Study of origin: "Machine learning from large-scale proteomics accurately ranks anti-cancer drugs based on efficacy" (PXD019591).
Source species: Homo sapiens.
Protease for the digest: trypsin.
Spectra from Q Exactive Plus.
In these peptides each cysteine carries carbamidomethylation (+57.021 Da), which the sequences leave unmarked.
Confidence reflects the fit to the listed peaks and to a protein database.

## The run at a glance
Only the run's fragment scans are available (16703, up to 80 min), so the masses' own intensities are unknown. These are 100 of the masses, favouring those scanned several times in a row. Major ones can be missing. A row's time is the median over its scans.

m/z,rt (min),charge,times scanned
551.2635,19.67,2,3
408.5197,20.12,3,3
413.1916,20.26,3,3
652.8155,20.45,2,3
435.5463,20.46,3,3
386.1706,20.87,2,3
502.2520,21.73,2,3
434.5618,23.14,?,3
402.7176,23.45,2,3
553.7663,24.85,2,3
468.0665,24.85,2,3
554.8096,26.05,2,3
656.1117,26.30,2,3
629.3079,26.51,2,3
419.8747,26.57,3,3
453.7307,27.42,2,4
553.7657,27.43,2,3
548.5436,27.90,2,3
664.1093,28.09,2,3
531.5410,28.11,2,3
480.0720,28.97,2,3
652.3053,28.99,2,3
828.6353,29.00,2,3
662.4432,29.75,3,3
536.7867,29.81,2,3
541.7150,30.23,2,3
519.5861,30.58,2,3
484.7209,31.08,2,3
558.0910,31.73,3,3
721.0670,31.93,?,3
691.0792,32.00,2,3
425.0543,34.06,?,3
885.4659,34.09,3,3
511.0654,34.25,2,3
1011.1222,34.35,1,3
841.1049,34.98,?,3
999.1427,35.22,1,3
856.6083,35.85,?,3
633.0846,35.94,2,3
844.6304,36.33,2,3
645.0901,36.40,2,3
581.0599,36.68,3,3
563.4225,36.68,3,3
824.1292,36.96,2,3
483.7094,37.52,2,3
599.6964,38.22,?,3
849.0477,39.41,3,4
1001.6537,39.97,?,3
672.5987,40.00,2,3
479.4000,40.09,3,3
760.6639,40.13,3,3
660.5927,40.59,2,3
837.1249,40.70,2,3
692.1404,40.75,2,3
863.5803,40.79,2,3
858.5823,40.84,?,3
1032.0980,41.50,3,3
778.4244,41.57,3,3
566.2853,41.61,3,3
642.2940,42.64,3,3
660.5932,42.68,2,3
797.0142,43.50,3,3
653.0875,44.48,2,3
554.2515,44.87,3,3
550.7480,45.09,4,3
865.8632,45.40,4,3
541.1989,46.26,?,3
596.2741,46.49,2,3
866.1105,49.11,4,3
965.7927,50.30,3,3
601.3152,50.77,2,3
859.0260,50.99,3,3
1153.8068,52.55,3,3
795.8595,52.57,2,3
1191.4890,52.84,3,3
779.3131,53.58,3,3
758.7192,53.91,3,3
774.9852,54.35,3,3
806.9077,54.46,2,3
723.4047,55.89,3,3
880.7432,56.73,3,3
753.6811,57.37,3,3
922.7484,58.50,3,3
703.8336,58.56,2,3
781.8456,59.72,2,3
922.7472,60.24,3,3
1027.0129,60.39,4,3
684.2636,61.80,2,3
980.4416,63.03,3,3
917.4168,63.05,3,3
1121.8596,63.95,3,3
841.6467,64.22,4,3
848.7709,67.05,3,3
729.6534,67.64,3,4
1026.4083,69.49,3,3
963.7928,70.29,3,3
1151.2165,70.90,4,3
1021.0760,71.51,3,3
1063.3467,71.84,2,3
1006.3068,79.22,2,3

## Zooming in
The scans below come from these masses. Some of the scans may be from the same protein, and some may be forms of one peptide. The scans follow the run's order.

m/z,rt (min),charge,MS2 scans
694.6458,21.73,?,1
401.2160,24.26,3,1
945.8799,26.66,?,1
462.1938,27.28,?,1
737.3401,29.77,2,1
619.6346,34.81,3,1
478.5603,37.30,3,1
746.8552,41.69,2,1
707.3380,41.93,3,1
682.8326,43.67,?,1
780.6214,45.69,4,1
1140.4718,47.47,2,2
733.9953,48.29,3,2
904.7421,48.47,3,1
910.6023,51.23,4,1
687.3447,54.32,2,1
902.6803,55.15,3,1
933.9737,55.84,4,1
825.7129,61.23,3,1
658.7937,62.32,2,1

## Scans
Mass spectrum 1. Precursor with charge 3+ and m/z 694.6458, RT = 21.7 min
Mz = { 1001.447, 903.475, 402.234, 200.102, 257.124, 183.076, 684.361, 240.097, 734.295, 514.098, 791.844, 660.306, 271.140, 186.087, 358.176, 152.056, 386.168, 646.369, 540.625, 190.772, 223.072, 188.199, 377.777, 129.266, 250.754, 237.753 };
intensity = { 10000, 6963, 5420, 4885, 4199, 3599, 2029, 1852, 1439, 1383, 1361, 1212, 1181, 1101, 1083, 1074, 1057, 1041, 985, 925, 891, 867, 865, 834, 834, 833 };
Possible identities:
- AAQQAASSSGQGQQAQT[Phospho]PTGK (60%)
Source protein: Casein kinase I isoform alpha (CSNK1A1, P48729), if the peptide is right
Ion assignments: y4 402.23 | b3 271.14 | y7-H3PO4 684.36

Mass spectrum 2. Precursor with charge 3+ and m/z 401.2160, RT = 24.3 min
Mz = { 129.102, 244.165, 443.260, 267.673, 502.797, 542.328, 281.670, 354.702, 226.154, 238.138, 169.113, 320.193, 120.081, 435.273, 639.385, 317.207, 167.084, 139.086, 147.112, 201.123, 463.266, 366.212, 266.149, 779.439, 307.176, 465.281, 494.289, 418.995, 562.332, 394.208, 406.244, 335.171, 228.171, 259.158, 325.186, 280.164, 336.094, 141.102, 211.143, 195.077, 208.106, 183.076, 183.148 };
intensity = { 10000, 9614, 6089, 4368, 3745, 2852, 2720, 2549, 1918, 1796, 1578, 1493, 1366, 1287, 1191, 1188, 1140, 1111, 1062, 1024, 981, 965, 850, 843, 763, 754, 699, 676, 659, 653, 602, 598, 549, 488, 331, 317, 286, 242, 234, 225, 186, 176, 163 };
Possible identities:
- VKPAS[Phospho]PVAQPK (99%)
Source protein: RNA-binding protein 33 (RBM33, Q96EV2)
Ion assignments: y1 147.11 | y2 244.17 | y4 443.26 | y5 542.33 | y6 639.39 | y6^2 320.19 | b2 228.17 | y1-H2O 129.10 | y2-H2O 226.15 | y7-H3PO4^2 354.70 | y8-H3PO4 779.44 | y10-H3PO4^2 502.80 | b2-NH3 211.14 | b5-H3PO4 465.28 | b6-H3PO4 562.33 | b6-H3PO4^2 281.67 | int(PAS[Phospho]) 336.09

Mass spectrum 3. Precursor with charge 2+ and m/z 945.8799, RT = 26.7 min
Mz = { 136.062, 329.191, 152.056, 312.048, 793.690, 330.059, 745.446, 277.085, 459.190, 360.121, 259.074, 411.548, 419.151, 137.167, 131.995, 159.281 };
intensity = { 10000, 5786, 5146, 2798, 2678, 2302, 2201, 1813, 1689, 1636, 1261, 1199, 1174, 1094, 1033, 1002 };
Possible identities:
- M[Oxidation]ETVSNASSSSNPSS[Phospho]PGR (35%)
- M[Oxidation]ETVSNASSSS[Phospho]NPSSPGR (5%)
Source protein: Sister chromatid cohesion protein PDS5 homolog B (PDS5B, Q9NTI5), if the peptide is right
Ion assignments for the first candidate: y3 329.19 | b2 277.09 | b2-H2O 259.07 | b3-H2O 360.12 | b4-H2O 459.19

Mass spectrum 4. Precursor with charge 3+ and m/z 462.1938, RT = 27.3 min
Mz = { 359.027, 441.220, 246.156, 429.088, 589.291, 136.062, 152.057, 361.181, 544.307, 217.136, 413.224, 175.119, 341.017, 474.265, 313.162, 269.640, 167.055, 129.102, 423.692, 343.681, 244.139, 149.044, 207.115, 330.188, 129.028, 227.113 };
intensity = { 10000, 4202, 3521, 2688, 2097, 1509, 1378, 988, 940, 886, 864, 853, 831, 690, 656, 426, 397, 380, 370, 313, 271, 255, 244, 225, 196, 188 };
Possible identities:
- SRS[Phospho]QPCDLDAR (98%)
Source protein: Protein FAM53C (FAM53C, Q9NYF3)
Ion assignments: y1 175.12 | y2 246.16 | y3 361.18 | y4 474.27 | y5 589.29 | y7^2 423.69 | b2 244.14 | b2-NH3 227.11 | b3-H3PO4 313.16 | b4-H3PO4 441.22 | b5-H3PO4^2 269.64

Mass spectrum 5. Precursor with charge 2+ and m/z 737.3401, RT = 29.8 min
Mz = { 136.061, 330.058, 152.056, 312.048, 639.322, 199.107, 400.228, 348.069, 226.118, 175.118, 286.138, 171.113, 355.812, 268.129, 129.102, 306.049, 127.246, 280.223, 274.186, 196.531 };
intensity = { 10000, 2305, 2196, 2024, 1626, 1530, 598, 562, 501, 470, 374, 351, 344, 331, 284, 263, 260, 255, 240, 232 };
Possible identities:
- TPSPTPQPTS[Phospho]PQR (55%)
- TPSPT[Phospho]PQPTSPQR (20%)
- TPSPTPQPT[Phospho]SPQR (5%)
Source protein: Microtubule-associated serine/threonine-protein kinase 4 (MAST4, O15021)
Ion assignments for the first candidate: y1 175.12 | y3 400.23 | b2 199.11 | b3 286.14 | b3-H2O 268.13 | a2 171.11

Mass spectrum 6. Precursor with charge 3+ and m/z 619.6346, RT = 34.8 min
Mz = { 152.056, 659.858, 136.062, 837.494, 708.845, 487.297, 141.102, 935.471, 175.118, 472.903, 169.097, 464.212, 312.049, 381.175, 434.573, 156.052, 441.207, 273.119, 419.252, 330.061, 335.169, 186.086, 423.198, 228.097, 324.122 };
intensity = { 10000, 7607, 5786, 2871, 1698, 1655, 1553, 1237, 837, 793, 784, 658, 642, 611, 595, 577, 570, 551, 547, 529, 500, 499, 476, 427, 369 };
Possible identities:
- AGGSPAPGPETPAIS[Phospho]PSKR (90%)
Source protein: Deoxyuridine 5'-triphosphate nucleotidohydrolase, mitochondrial (DUT, P33316)
Ion assignments: y1 175.12 | y4 487.30 | y8 935.47 | y13^2 708.85 | b3 186.09 | b4 273.12 | b6 441.21 | y8-H3PO4 837.49 | y8-H3PO4^2 419.25 | y13-H3PO4^2 659.86 | b6-H2O 423.20 | int(PA-CO) 141.10 | int(PA) 169.10 | int(PGPE) 381.18

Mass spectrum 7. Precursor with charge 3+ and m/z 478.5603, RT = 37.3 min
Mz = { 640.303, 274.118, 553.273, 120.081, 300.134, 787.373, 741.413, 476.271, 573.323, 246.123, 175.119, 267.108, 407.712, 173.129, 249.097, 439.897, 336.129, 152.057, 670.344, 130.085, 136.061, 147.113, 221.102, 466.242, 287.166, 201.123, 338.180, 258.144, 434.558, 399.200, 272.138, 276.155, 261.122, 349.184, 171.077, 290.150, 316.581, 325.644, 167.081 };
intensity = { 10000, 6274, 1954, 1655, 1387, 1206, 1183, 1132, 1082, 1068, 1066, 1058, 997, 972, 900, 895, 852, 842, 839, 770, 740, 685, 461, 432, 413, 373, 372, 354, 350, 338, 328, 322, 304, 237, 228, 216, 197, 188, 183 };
Possible identities:
- EHSLQVS[Phospho]PSLEK (95%)
Source protein: Kinesin-like protein KIF20A (KIF20A, O95235)
Ion assignments: y1 147.11 | y2 276.16 | y4 476.27 | y5 573.32 | y5^2 287.17 | b2 267.11 | y1-NH3 130.09 | y2-H2O 258.14 | y7-H3PO4 741.41 | b2-H2O 249.10 | b3-H2O 336.13 | int(HSL) 338.18 | int(HSLQ) 466.24

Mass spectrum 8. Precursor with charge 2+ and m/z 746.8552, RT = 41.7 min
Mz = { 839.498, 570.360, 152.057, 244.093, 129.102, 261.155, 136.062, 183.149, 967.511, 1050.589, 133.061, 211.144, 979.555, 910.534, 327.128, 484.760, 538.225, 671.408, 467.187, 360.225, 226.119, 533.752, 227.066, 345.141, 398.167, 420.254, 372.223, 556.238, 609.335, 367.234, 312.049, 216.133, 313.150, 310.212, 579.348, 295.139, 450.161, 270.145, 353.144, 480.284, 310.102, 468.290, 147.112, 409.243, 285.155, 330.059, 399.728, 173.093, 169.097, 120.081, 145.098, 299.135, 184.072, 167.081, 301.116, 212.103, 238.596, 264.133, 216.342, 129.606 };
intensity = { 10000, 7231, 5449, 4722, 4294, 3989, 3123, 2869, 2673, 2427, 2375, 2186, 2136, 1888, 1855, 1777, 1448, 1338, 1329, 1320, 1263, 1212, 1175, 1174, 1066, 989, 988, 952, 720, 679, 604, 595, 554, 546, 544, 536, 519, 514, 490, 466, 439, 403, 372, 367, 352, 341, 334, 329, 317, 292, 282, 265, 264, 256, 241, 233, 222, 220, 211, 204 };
Possible identities:
- DQTAS[Phospho]APATPLVNK (99%)
Source protein: Cordon-bleu protein-like 1 (COBLL1, Q53SF7)
Ion assignments: y1 147.11 | y2 261.16 | y3 360.23 | y5 570.36 | y6 671.41 | y8 839.50 | y8^2 420.25 | y9 910.53 | b2 244.09 | b3 345.14 | y1-H2O 129.10 | y10-H3PO4 979.56 | y11-H3PO4 1050.59 | b2-NH3 227.07 | b3-H2O 327.13 | b4-H2O 398.17 | b6-H3PO4 556.24 | int(TA-CO) 145.10 | int(AP) 169.10 | int(TA) 173.09 | int(PL-CO) 183.15 | int(PL) 211.14 | int(PAT) 270.15 | int(PLV) 310.21 | int(PATPL) 480.28 | int(PATPLV) 579.35

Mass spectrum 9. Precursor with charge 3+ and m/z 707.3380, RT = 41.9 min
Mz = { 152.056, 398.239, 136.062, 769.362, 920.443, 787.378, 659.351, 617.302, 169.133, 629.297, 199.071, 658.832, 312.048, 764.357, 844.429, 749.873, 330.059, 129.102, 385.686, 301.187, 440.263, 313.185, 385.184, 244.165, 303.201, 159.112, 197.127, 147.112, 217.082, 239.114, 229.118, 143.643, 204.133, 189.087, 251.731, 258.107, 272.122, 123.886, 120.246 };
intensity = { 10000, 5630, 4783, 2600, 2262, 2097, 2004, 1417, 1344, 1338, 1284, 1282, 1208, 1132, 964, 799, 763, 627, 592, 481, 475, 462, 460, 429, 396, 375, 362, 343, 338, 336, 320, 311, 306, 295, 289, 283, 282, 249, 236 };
Possible identities:
- HTFSGVASVESSSGEAFHVGK (90%)
Source protein: Alpha-2-HS-glycoprotein (AHSG, P12763, Bos taurus), a common contaminant
Ion assignments: y1 147.11 | y2 204.13 | y3 303.20 | y4 440.26 | y8 844.43 | b2 239.11 | b6 629.30 | b8 787.38 | y1-H2O 129.10 | b8-H2O 769.36 | b8-H2O^2 385.18

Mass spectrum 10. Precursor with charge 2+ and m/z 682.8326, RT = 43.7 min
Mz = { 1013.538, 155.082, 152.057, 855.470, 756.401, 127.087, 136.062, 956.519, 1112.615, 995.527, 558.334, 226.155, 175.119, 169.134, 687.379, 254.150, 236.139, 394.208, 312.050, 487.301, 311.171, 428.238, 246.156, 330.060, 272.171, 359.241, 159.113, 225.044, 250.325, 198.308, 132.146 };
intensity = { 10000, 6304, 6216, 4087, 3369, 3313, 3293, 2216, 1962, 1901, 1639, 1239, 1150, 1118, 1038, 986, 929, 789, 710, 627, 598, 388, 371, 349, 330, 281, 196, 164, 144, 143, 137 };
Possible identities:
- GPVGTVS[Phospho]EAQLAR (99%)
Source protein: Myoferlin (MYOF, Q9NZM1)
Ion assignments: y1 175.12 | y2 246.16 | y3 359.24 | y4 487.30 | y5 558.33 | y6 687.38 | b2 155.08 | b3 254.15 | b4 311.17 | y7-H3PO4 756.40 | y8-H3PO4 855.47 | y8-H3PO4^2 428.24 | y9-H3PO4 956.52 | y10-H3PO4 1013.54 | y11-H3PO4 1112.62 | b3-H2O 236.14 | b5-H2O 394.21 | a2 127.09 | a3 226.16

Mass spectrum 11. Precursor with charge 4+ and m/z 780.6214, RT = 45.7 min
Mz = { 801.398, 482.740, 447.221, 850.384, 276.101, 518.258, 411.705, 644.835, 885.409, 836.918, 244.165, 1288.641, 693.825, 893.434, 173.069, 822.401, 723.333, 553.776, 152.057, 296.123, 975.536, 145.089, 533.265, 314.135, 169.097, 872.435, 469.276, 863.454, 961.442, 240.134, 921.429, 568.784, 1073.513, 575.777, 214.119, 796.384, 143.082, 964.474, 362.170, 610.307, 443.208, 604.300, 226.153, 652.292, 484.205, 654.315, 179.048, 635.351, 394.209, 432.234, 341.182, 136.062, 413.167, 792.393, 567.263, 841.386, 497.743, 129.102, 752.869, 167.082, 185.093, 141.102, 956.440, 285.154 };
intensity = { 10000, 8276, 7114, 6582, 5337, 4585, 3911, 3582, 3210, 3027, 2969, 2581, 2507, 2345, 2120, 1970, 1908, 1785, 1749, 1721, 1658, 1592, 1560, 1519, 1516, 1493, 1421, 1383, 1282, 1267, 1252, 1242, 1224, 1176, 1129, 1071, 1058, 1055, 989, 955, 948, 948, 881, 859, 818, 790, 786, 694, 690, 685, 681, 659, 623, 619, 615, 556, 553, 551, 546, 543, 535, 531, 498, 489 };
Possible identities:
- TAPAAPAEDAVAAAAAAPSEPSEPSRPS[Phospho]PQPK (85%)
Source protein: Pleckstrin homology-like domain family A member 2 (PHLDA2, Q53GA4)
Ion assignments: y2 244.17 | y4 469.28 | y9 1073.51 | y12^2 693.83 | y15^2 850.38 | y15^3 567.26 | y17^2 921.43 | b4 341.18 | y1-H2O 129.10 | y2-H2O 226.15 | y6-H3PO4 635.35 | y9-H3PO4 975.54 | y12-H3PO4^2 644.84 | y14-H3PO4^2 752.87 | y15-H3PO4^2 801.40 | y15-H2O^2 841.39 | y16-H3PO4^2 836.92 | y17-H3PO4^2 872.44 | b5-H2O 394.21 | int(AAA) 214.12 | int(APA) 240.13 | int(AAAA) 285.15 | int(PSE-H2O) 296.12 | int(PSE) 314.14 | int(PAED) 413.17 | int(PAEDA) 484.21

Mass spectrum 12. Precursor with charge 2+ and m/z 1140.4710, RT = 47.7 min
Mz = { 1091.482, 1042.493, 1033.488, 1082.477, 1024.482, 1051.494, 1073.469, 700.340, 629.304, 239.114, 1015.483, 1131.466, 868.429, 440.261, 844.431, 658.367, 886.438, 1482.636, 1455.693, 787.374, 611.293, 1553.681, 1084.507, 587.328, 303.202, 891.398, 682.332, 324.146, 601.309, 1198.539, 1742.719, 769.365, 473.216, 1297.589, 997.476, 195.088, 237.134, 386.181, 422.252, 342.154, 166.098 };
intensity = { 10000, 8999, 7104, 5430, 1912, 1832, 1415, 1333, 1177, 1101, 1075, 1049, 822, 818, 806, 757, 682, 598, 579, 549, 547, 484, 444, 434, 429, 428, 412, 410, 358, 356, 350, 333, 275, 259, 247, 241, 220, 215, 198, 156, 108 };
Possible identities:
- HTFSGVASVES[Phospho]SS[Phospho]GEAFHVGK (50%)
- HTFSGVASVES[Phospho]S[Phospho]SGEAFHVGK (30%)
- HTFSGVASVESS[Phospho]S[Phospho]GEAFHVGK (20%)
Source protein: Alpha-2-HS-glycoprotein (AHSG, P12763, Bos taurus), a common contaminant
Ion assignments for the first candidate: y3 303.20 | y4 440.26 | y5 587.33 | y6 658.37 | y8 844.43 | b2 239.11 | b3 386.18 | b4 473.22 | b6 629.30 | b7 700.34 | b8 787.37 | b9 886.44 | b10 1015.48 | y4-H2O 422.25 | y14-H3PO4 1482.64 | b6-H2O 611.29 | b7-H2O 682.33 | b8-H2O 769.37 | b9-H2O 868.43 | b10-H2O 997.48 | b11-H3PO4 1084.51 | b17-H3PO4 1742.72 | a6 601.31 | prec-H3PO4^2 1091.48 | prec-H2O^2 1131.47 | int(HV) 237.13

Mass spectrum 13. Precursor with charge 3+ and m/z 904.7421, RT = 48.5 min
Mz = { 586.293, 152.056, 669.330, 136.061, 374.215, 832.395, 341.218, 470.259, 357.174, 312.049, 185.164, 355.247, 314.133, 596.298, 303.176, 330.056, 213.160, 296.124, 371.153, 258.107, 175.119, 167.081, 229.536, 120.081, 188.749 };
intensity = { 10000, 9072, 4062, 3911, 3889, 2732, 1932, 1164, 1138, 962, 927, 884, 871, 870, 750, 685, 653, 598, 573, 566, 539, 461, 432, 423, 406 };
Possible identities:
- VIQEVSGLPSEGASEGNQYT[Phospho]PDAQR (90%)
Source protein: Actin filament-associated protein 1-like 2 (AFAP1L2, Q8N4X5)
Ion assignments: y1 175.12 | y2 303.18 | y3 374.22 | y5 586.29 | b2 213.16 | b3 341.22 | b4 470.26 | y6-H3PO4 669.33 | y7-H3PO4 832.40 | a2 185.16 | int(QE) 258.11 | int(PSE-H2O) 296.12 | int(PSE) 314.13 | int(QEV) 357.17 | int(PSEG) 371.15

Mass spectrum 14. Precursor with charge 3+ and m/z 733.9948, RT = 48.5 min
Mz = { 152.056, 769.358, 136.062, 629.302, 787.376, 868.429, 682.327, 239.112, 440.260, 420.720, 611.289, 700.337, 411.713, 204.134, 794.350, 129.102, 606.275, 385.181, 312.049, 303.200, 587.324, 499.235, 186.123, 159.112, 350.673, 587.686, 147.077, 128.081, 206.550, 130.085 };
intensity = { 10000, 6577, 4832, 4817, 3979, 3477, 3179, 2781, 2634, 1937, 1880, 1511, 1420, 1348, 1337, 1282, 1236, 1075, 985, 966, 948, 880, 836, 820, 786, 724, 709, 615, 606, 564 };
Possible identities:
- HTFSGVASVES[Phospho]SSGEAFHVGK (25%)
- HTFSGVASVESSS[Phospho]GEAFHVGK (25%)
- HTFSGVASVESS[Phospho]SGEAFHVGK (25%)
- HTFSGVAS[Phospho]VESSSGEAFHVGK (10%)
Source protein: Alpha-2-HS-glycoprotein (AHSG, P12763, Bos taurus), a common contaminant
Ion assignments for the first candidate: y2 204.13 | y3 303.20 | y4 440.26 | y5 587.32 | b2 239.11 | b6 629.30 | b7 700.34 | b7^2 350.67 | b8 787.38 | y1-H2O 129.10 | y1-NH3 130.09 | y2-H2O 186.12 | b6-H2O 611.29 | b7-H2O 682.33 | b8-H2O 769.36 | b8-H2O^2 385.18 | b9-H2O 868.43 | b10-H2O^2 499.24

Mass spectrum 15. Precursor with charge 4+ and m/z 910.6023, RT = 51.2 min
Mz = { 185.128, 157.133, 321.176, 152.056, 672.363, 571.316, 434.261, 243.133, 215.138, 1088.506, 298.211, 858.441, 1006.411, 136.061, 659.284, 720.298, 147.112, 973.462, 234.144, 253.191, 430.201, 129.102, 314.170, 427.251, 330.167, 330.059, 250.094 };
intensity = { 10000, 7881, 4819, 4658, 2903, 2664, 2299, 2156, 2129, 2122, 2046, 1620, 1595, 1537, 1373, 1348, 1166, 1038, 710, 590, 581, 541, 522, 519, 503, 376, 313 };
Possible identities:
- IALESEGRPEEQMES[Phospho]DNCS[Phospho]GGDDDWTHLSSK (35%)
- IALES[Phospho]EGRPEEQMES[Phospho]DNCSGGDDDWTHLSSK (35%)
- IALES[Phospho]EGRPEEQMESDNCS[Phospho]GGDDDWTHLSSK (25%)
Source protein: Sequestosome-1 (SQSTM1, Q13501)
Ion assignments for the first candidate: y1 147.11 | y2 234.14 | y3 321.18 | y4 434.26 | y5 571.32 | y6 672.36 | y7 858.44 | y8 973.46 | y9 1088.51 | y12^2 659.28 | b2 185.13 | b3 298.21 | b4 427.25 | y1-H2O 129.10 | a2 157.13 | int(LE-CO) 215.14 | int(LE) 243.13 | int(ALE) 314.17 | int(SEGR) 430.20

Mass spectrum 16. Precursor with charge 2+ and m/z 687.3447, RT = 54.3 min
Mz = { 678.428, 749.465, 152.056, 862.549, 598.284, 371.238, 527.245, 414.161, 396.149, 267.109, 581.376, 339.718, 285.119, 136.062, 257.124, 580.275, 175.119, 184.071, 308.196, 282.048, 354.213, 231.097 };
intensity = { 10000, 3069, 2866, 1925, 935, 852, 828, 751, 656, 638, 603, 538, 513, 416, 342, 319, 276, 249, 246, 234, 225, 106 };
Possible identities:
- NS[Phospho]TELAPPLPVR (95%)
Source protein: Dedicator of cytokinesis protein 5 (DOCK5, Q9H7D0)
Ion assignments: y1 175.12 | y3 371.24 | y5 581.38 | y6 678.43 | y6^2 339.72 | y7 749.47 | y8 862.55 | b2 282.05 | y3-NH3 354.21 | b2-H3PO4 184.07 | b3-H3PO4 285.12 | b4-H3PO4 414.16 | b5-H3PO4 527.25 | b6-H3PO4 598.28 | int(TE) 231.10 | int(PPL) 308.20

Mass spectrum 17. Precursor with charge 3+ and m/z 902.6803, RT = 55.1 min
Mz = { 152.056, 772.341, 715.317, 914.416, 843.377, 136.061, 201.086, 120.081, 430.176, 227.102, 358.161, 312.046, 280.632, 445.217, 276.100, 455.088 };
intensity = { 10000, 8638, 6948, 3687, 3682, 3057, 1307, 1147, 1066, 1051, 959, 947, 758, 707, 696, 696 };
Possible identities:
- FSFCCS[Phospho]PEPEAEAEAAAGPGPCER (45%)
- FS[Phospho]FCCSPEPEAEAEAAAGPGPCER (15%)
Source protein: Sequestosome-1 (SQSTM1, Q13501), if the peptide is right
Ion assignments for the first candidate: y6 715.32 | y6^2 358.16 | y7 772.34 | y8 843.38 | y9 914.42 | int(EA) 201.09 | int(PE) 227.10 | immonium F 120.08

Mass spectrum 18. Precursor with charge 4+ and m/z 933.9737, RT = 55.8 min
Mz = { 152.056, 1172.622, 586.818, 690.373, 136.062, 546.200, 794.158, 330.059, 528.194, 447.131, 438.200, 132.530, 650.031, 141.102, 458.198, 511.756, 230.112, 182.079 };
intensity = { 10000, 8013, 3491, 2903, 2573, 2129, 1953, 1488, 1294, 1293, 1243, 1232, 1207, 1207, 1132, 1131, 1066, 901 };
Possible identities:
- TDDDVIGQAPAEAS[Phospho]PPPIAPKPVTIPASQVSTQNLK (55%)
- TDDDVIGQAPAEASPPPIAPKPVT[Phospho]IPASQVSTQNLK (5%)
Source protein: Cordon-bleu protein-like 1 (COBLL1, Q53SF7), if the peptide is right
Ion assignments for the first candidate: y6 690.37 | y11 1172.62 | y11^2 586.82 | b4 447.13 | b5 546.20 | b5-H2O 528.19 | int(TQ) 230.11

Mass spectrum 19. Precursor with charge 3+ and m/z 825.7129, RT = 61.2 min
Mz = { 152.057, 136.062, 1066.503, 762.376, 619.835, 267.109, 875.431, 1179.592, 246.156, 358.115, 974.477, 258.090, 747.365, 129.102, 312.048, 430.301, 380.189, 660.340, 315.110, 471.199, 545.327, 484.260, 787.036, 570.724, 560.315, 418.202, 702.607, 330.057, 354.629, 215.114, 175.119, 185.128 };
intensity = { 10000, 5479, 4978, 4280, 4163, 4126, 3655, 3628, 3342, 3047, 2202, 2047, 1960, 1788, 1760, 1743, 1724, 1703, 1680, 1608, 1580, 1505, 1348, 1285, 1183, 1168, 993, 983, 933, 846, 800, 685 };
Possible identities:
- N[Deamidated]GNHVANS[Phospho]PVSIMVVQSEIGDAR (65%)
- NGN[Deamidated]HVANS[Phospho]PVSIMVVQSEIGDAR (5%)
- NGNHVAN[Deamidated]S[Phospho]PVSIMVVQSEIGDAR (5%)
Source protein: Filamin-B (FLNB, O75369), if the peptide is right
Ion assignments for the first candidate: y1 175.12 | y2 246.16 | y4 418.20 | y6 660.34 | y7 747.37 | y8 875.43 | y9 974.48 | b11-H2O^2 570.72 | b21-H3PO4^2 1066.50

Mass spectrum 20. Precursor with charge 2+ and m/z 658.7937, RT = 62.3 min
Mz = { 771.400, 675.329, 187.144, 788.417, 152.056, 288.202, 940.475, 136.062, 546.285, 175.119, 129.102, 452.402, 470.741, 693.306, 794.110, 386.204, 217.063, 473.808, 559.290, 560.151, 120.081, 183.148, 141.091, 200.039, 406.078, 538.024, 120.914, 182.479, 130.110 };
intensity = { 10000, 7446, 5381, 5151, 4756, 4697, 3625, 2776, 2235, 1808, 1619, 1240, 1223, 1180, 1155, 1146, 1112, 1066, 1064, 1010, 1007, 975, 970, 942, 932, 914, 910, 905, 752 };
Possible identities:
- T[Phospho]LSM[Oxidation]IEEEIR (55%)
- TLS[Phospho]M[Oxidation]IEEEIR (45%)
Source protein: PALM2-AKAP2 fusion protein (PALM2AKAP2, Q9Y2D5)
Ion assignments for the first candidate: y1 175.12 | y2 288.20 | y4 546.29 | y5 675.33 | y6 788.42

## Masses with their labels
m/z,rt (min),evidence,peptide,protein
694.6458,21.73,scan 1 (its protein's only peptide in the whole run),AAQQAASSSGQGQQAQT[Phospho]PTGK (uncertain),"CSNK1A1, if the peptide is right (rests on one peptide)"
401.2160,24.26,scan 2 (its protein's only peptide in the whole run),VKPAS[Phospho]PVAQPK,RBM33 (rests on one peptide)
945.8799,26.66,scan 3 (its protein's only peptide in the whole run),M[Oxidation]ETVSNASSSSNPSS[Phospho]PGR (only a guess),"PDS5B, if the peptide is right (rests on one peptide)"
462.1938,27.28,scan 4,SRS[Phospho]QPCDLDAR,FAM53C
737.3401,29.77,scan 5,TPSPTPQPTS[Phospho]PQR (site uncertain),MAST4
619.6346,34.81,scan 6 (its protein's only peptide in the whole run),AGGSPAPGPETPAIS[Phospho]PSKR,DUT (rests on one peptide)
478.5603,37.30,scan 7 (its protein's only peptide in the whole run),EHSLQVS[Phospho]PSLEK,KIF20A (rests on one peptide)
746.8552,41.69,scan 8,DQTAS[Phospho]APATPLVNK,COBLL1
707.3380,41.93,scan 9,HTFSGVASVESSSGEAFHVGK,"AHSG of Bos taurus, a contaminant"
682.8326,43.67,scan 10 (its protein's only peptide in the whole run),GPVGTVS[Phospho]EAQLAR,MYOF (rests on one peptide)
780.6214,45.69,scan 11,TAPAAPAEDAVAAAAAAPSEPSEPSRPS[Phospho]PQPK,PHLDA2
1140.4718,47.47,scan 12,HTFSGVASVES[Phospho]SS[Phospho]GEAFHVGK (site uncertain),"AHSG of Bos taurus, a contaminant"
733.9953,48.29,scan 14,HTFSGVASVES[Phospho]SSGEAFHVGK (site uncertain),"AHSG of Bos taurus, a contaminant"
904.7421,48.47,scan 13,VIQEVSGLPSEGASEGNQYT[Phospho]PDAQR,AFAP1L2
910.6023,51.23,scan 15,IALESEGRPEEQMES[Phospho]DNCS[Phospho]GGDDDWTHLSSK (site uncertain),SQSTM1
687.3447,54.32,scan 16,NS[Phospho]TELAPPLPVR,DOCK5
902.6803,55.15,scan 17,FSFCCS[Phospho]PEPEAEAEAAAGPGPCER (only a guess),"SQSTM1, if the peptide is right"
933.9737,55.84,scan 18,TDDDVIGQAPAEAS[Phospho]PPPIAPKPVTIPASQVSTQNLK (uncertain),"COBLL1, if the peptide is right"
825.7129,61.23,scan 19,N[Deamidated]GNHVANS[Phospho]PVSIMVVQSEIGDAR (uncertain),"FLNB, if the peptide is right"
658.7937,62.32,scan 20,T[Phospho]LSM[Oxidation]IEEEIR (site uncertain),PALM2AKAP2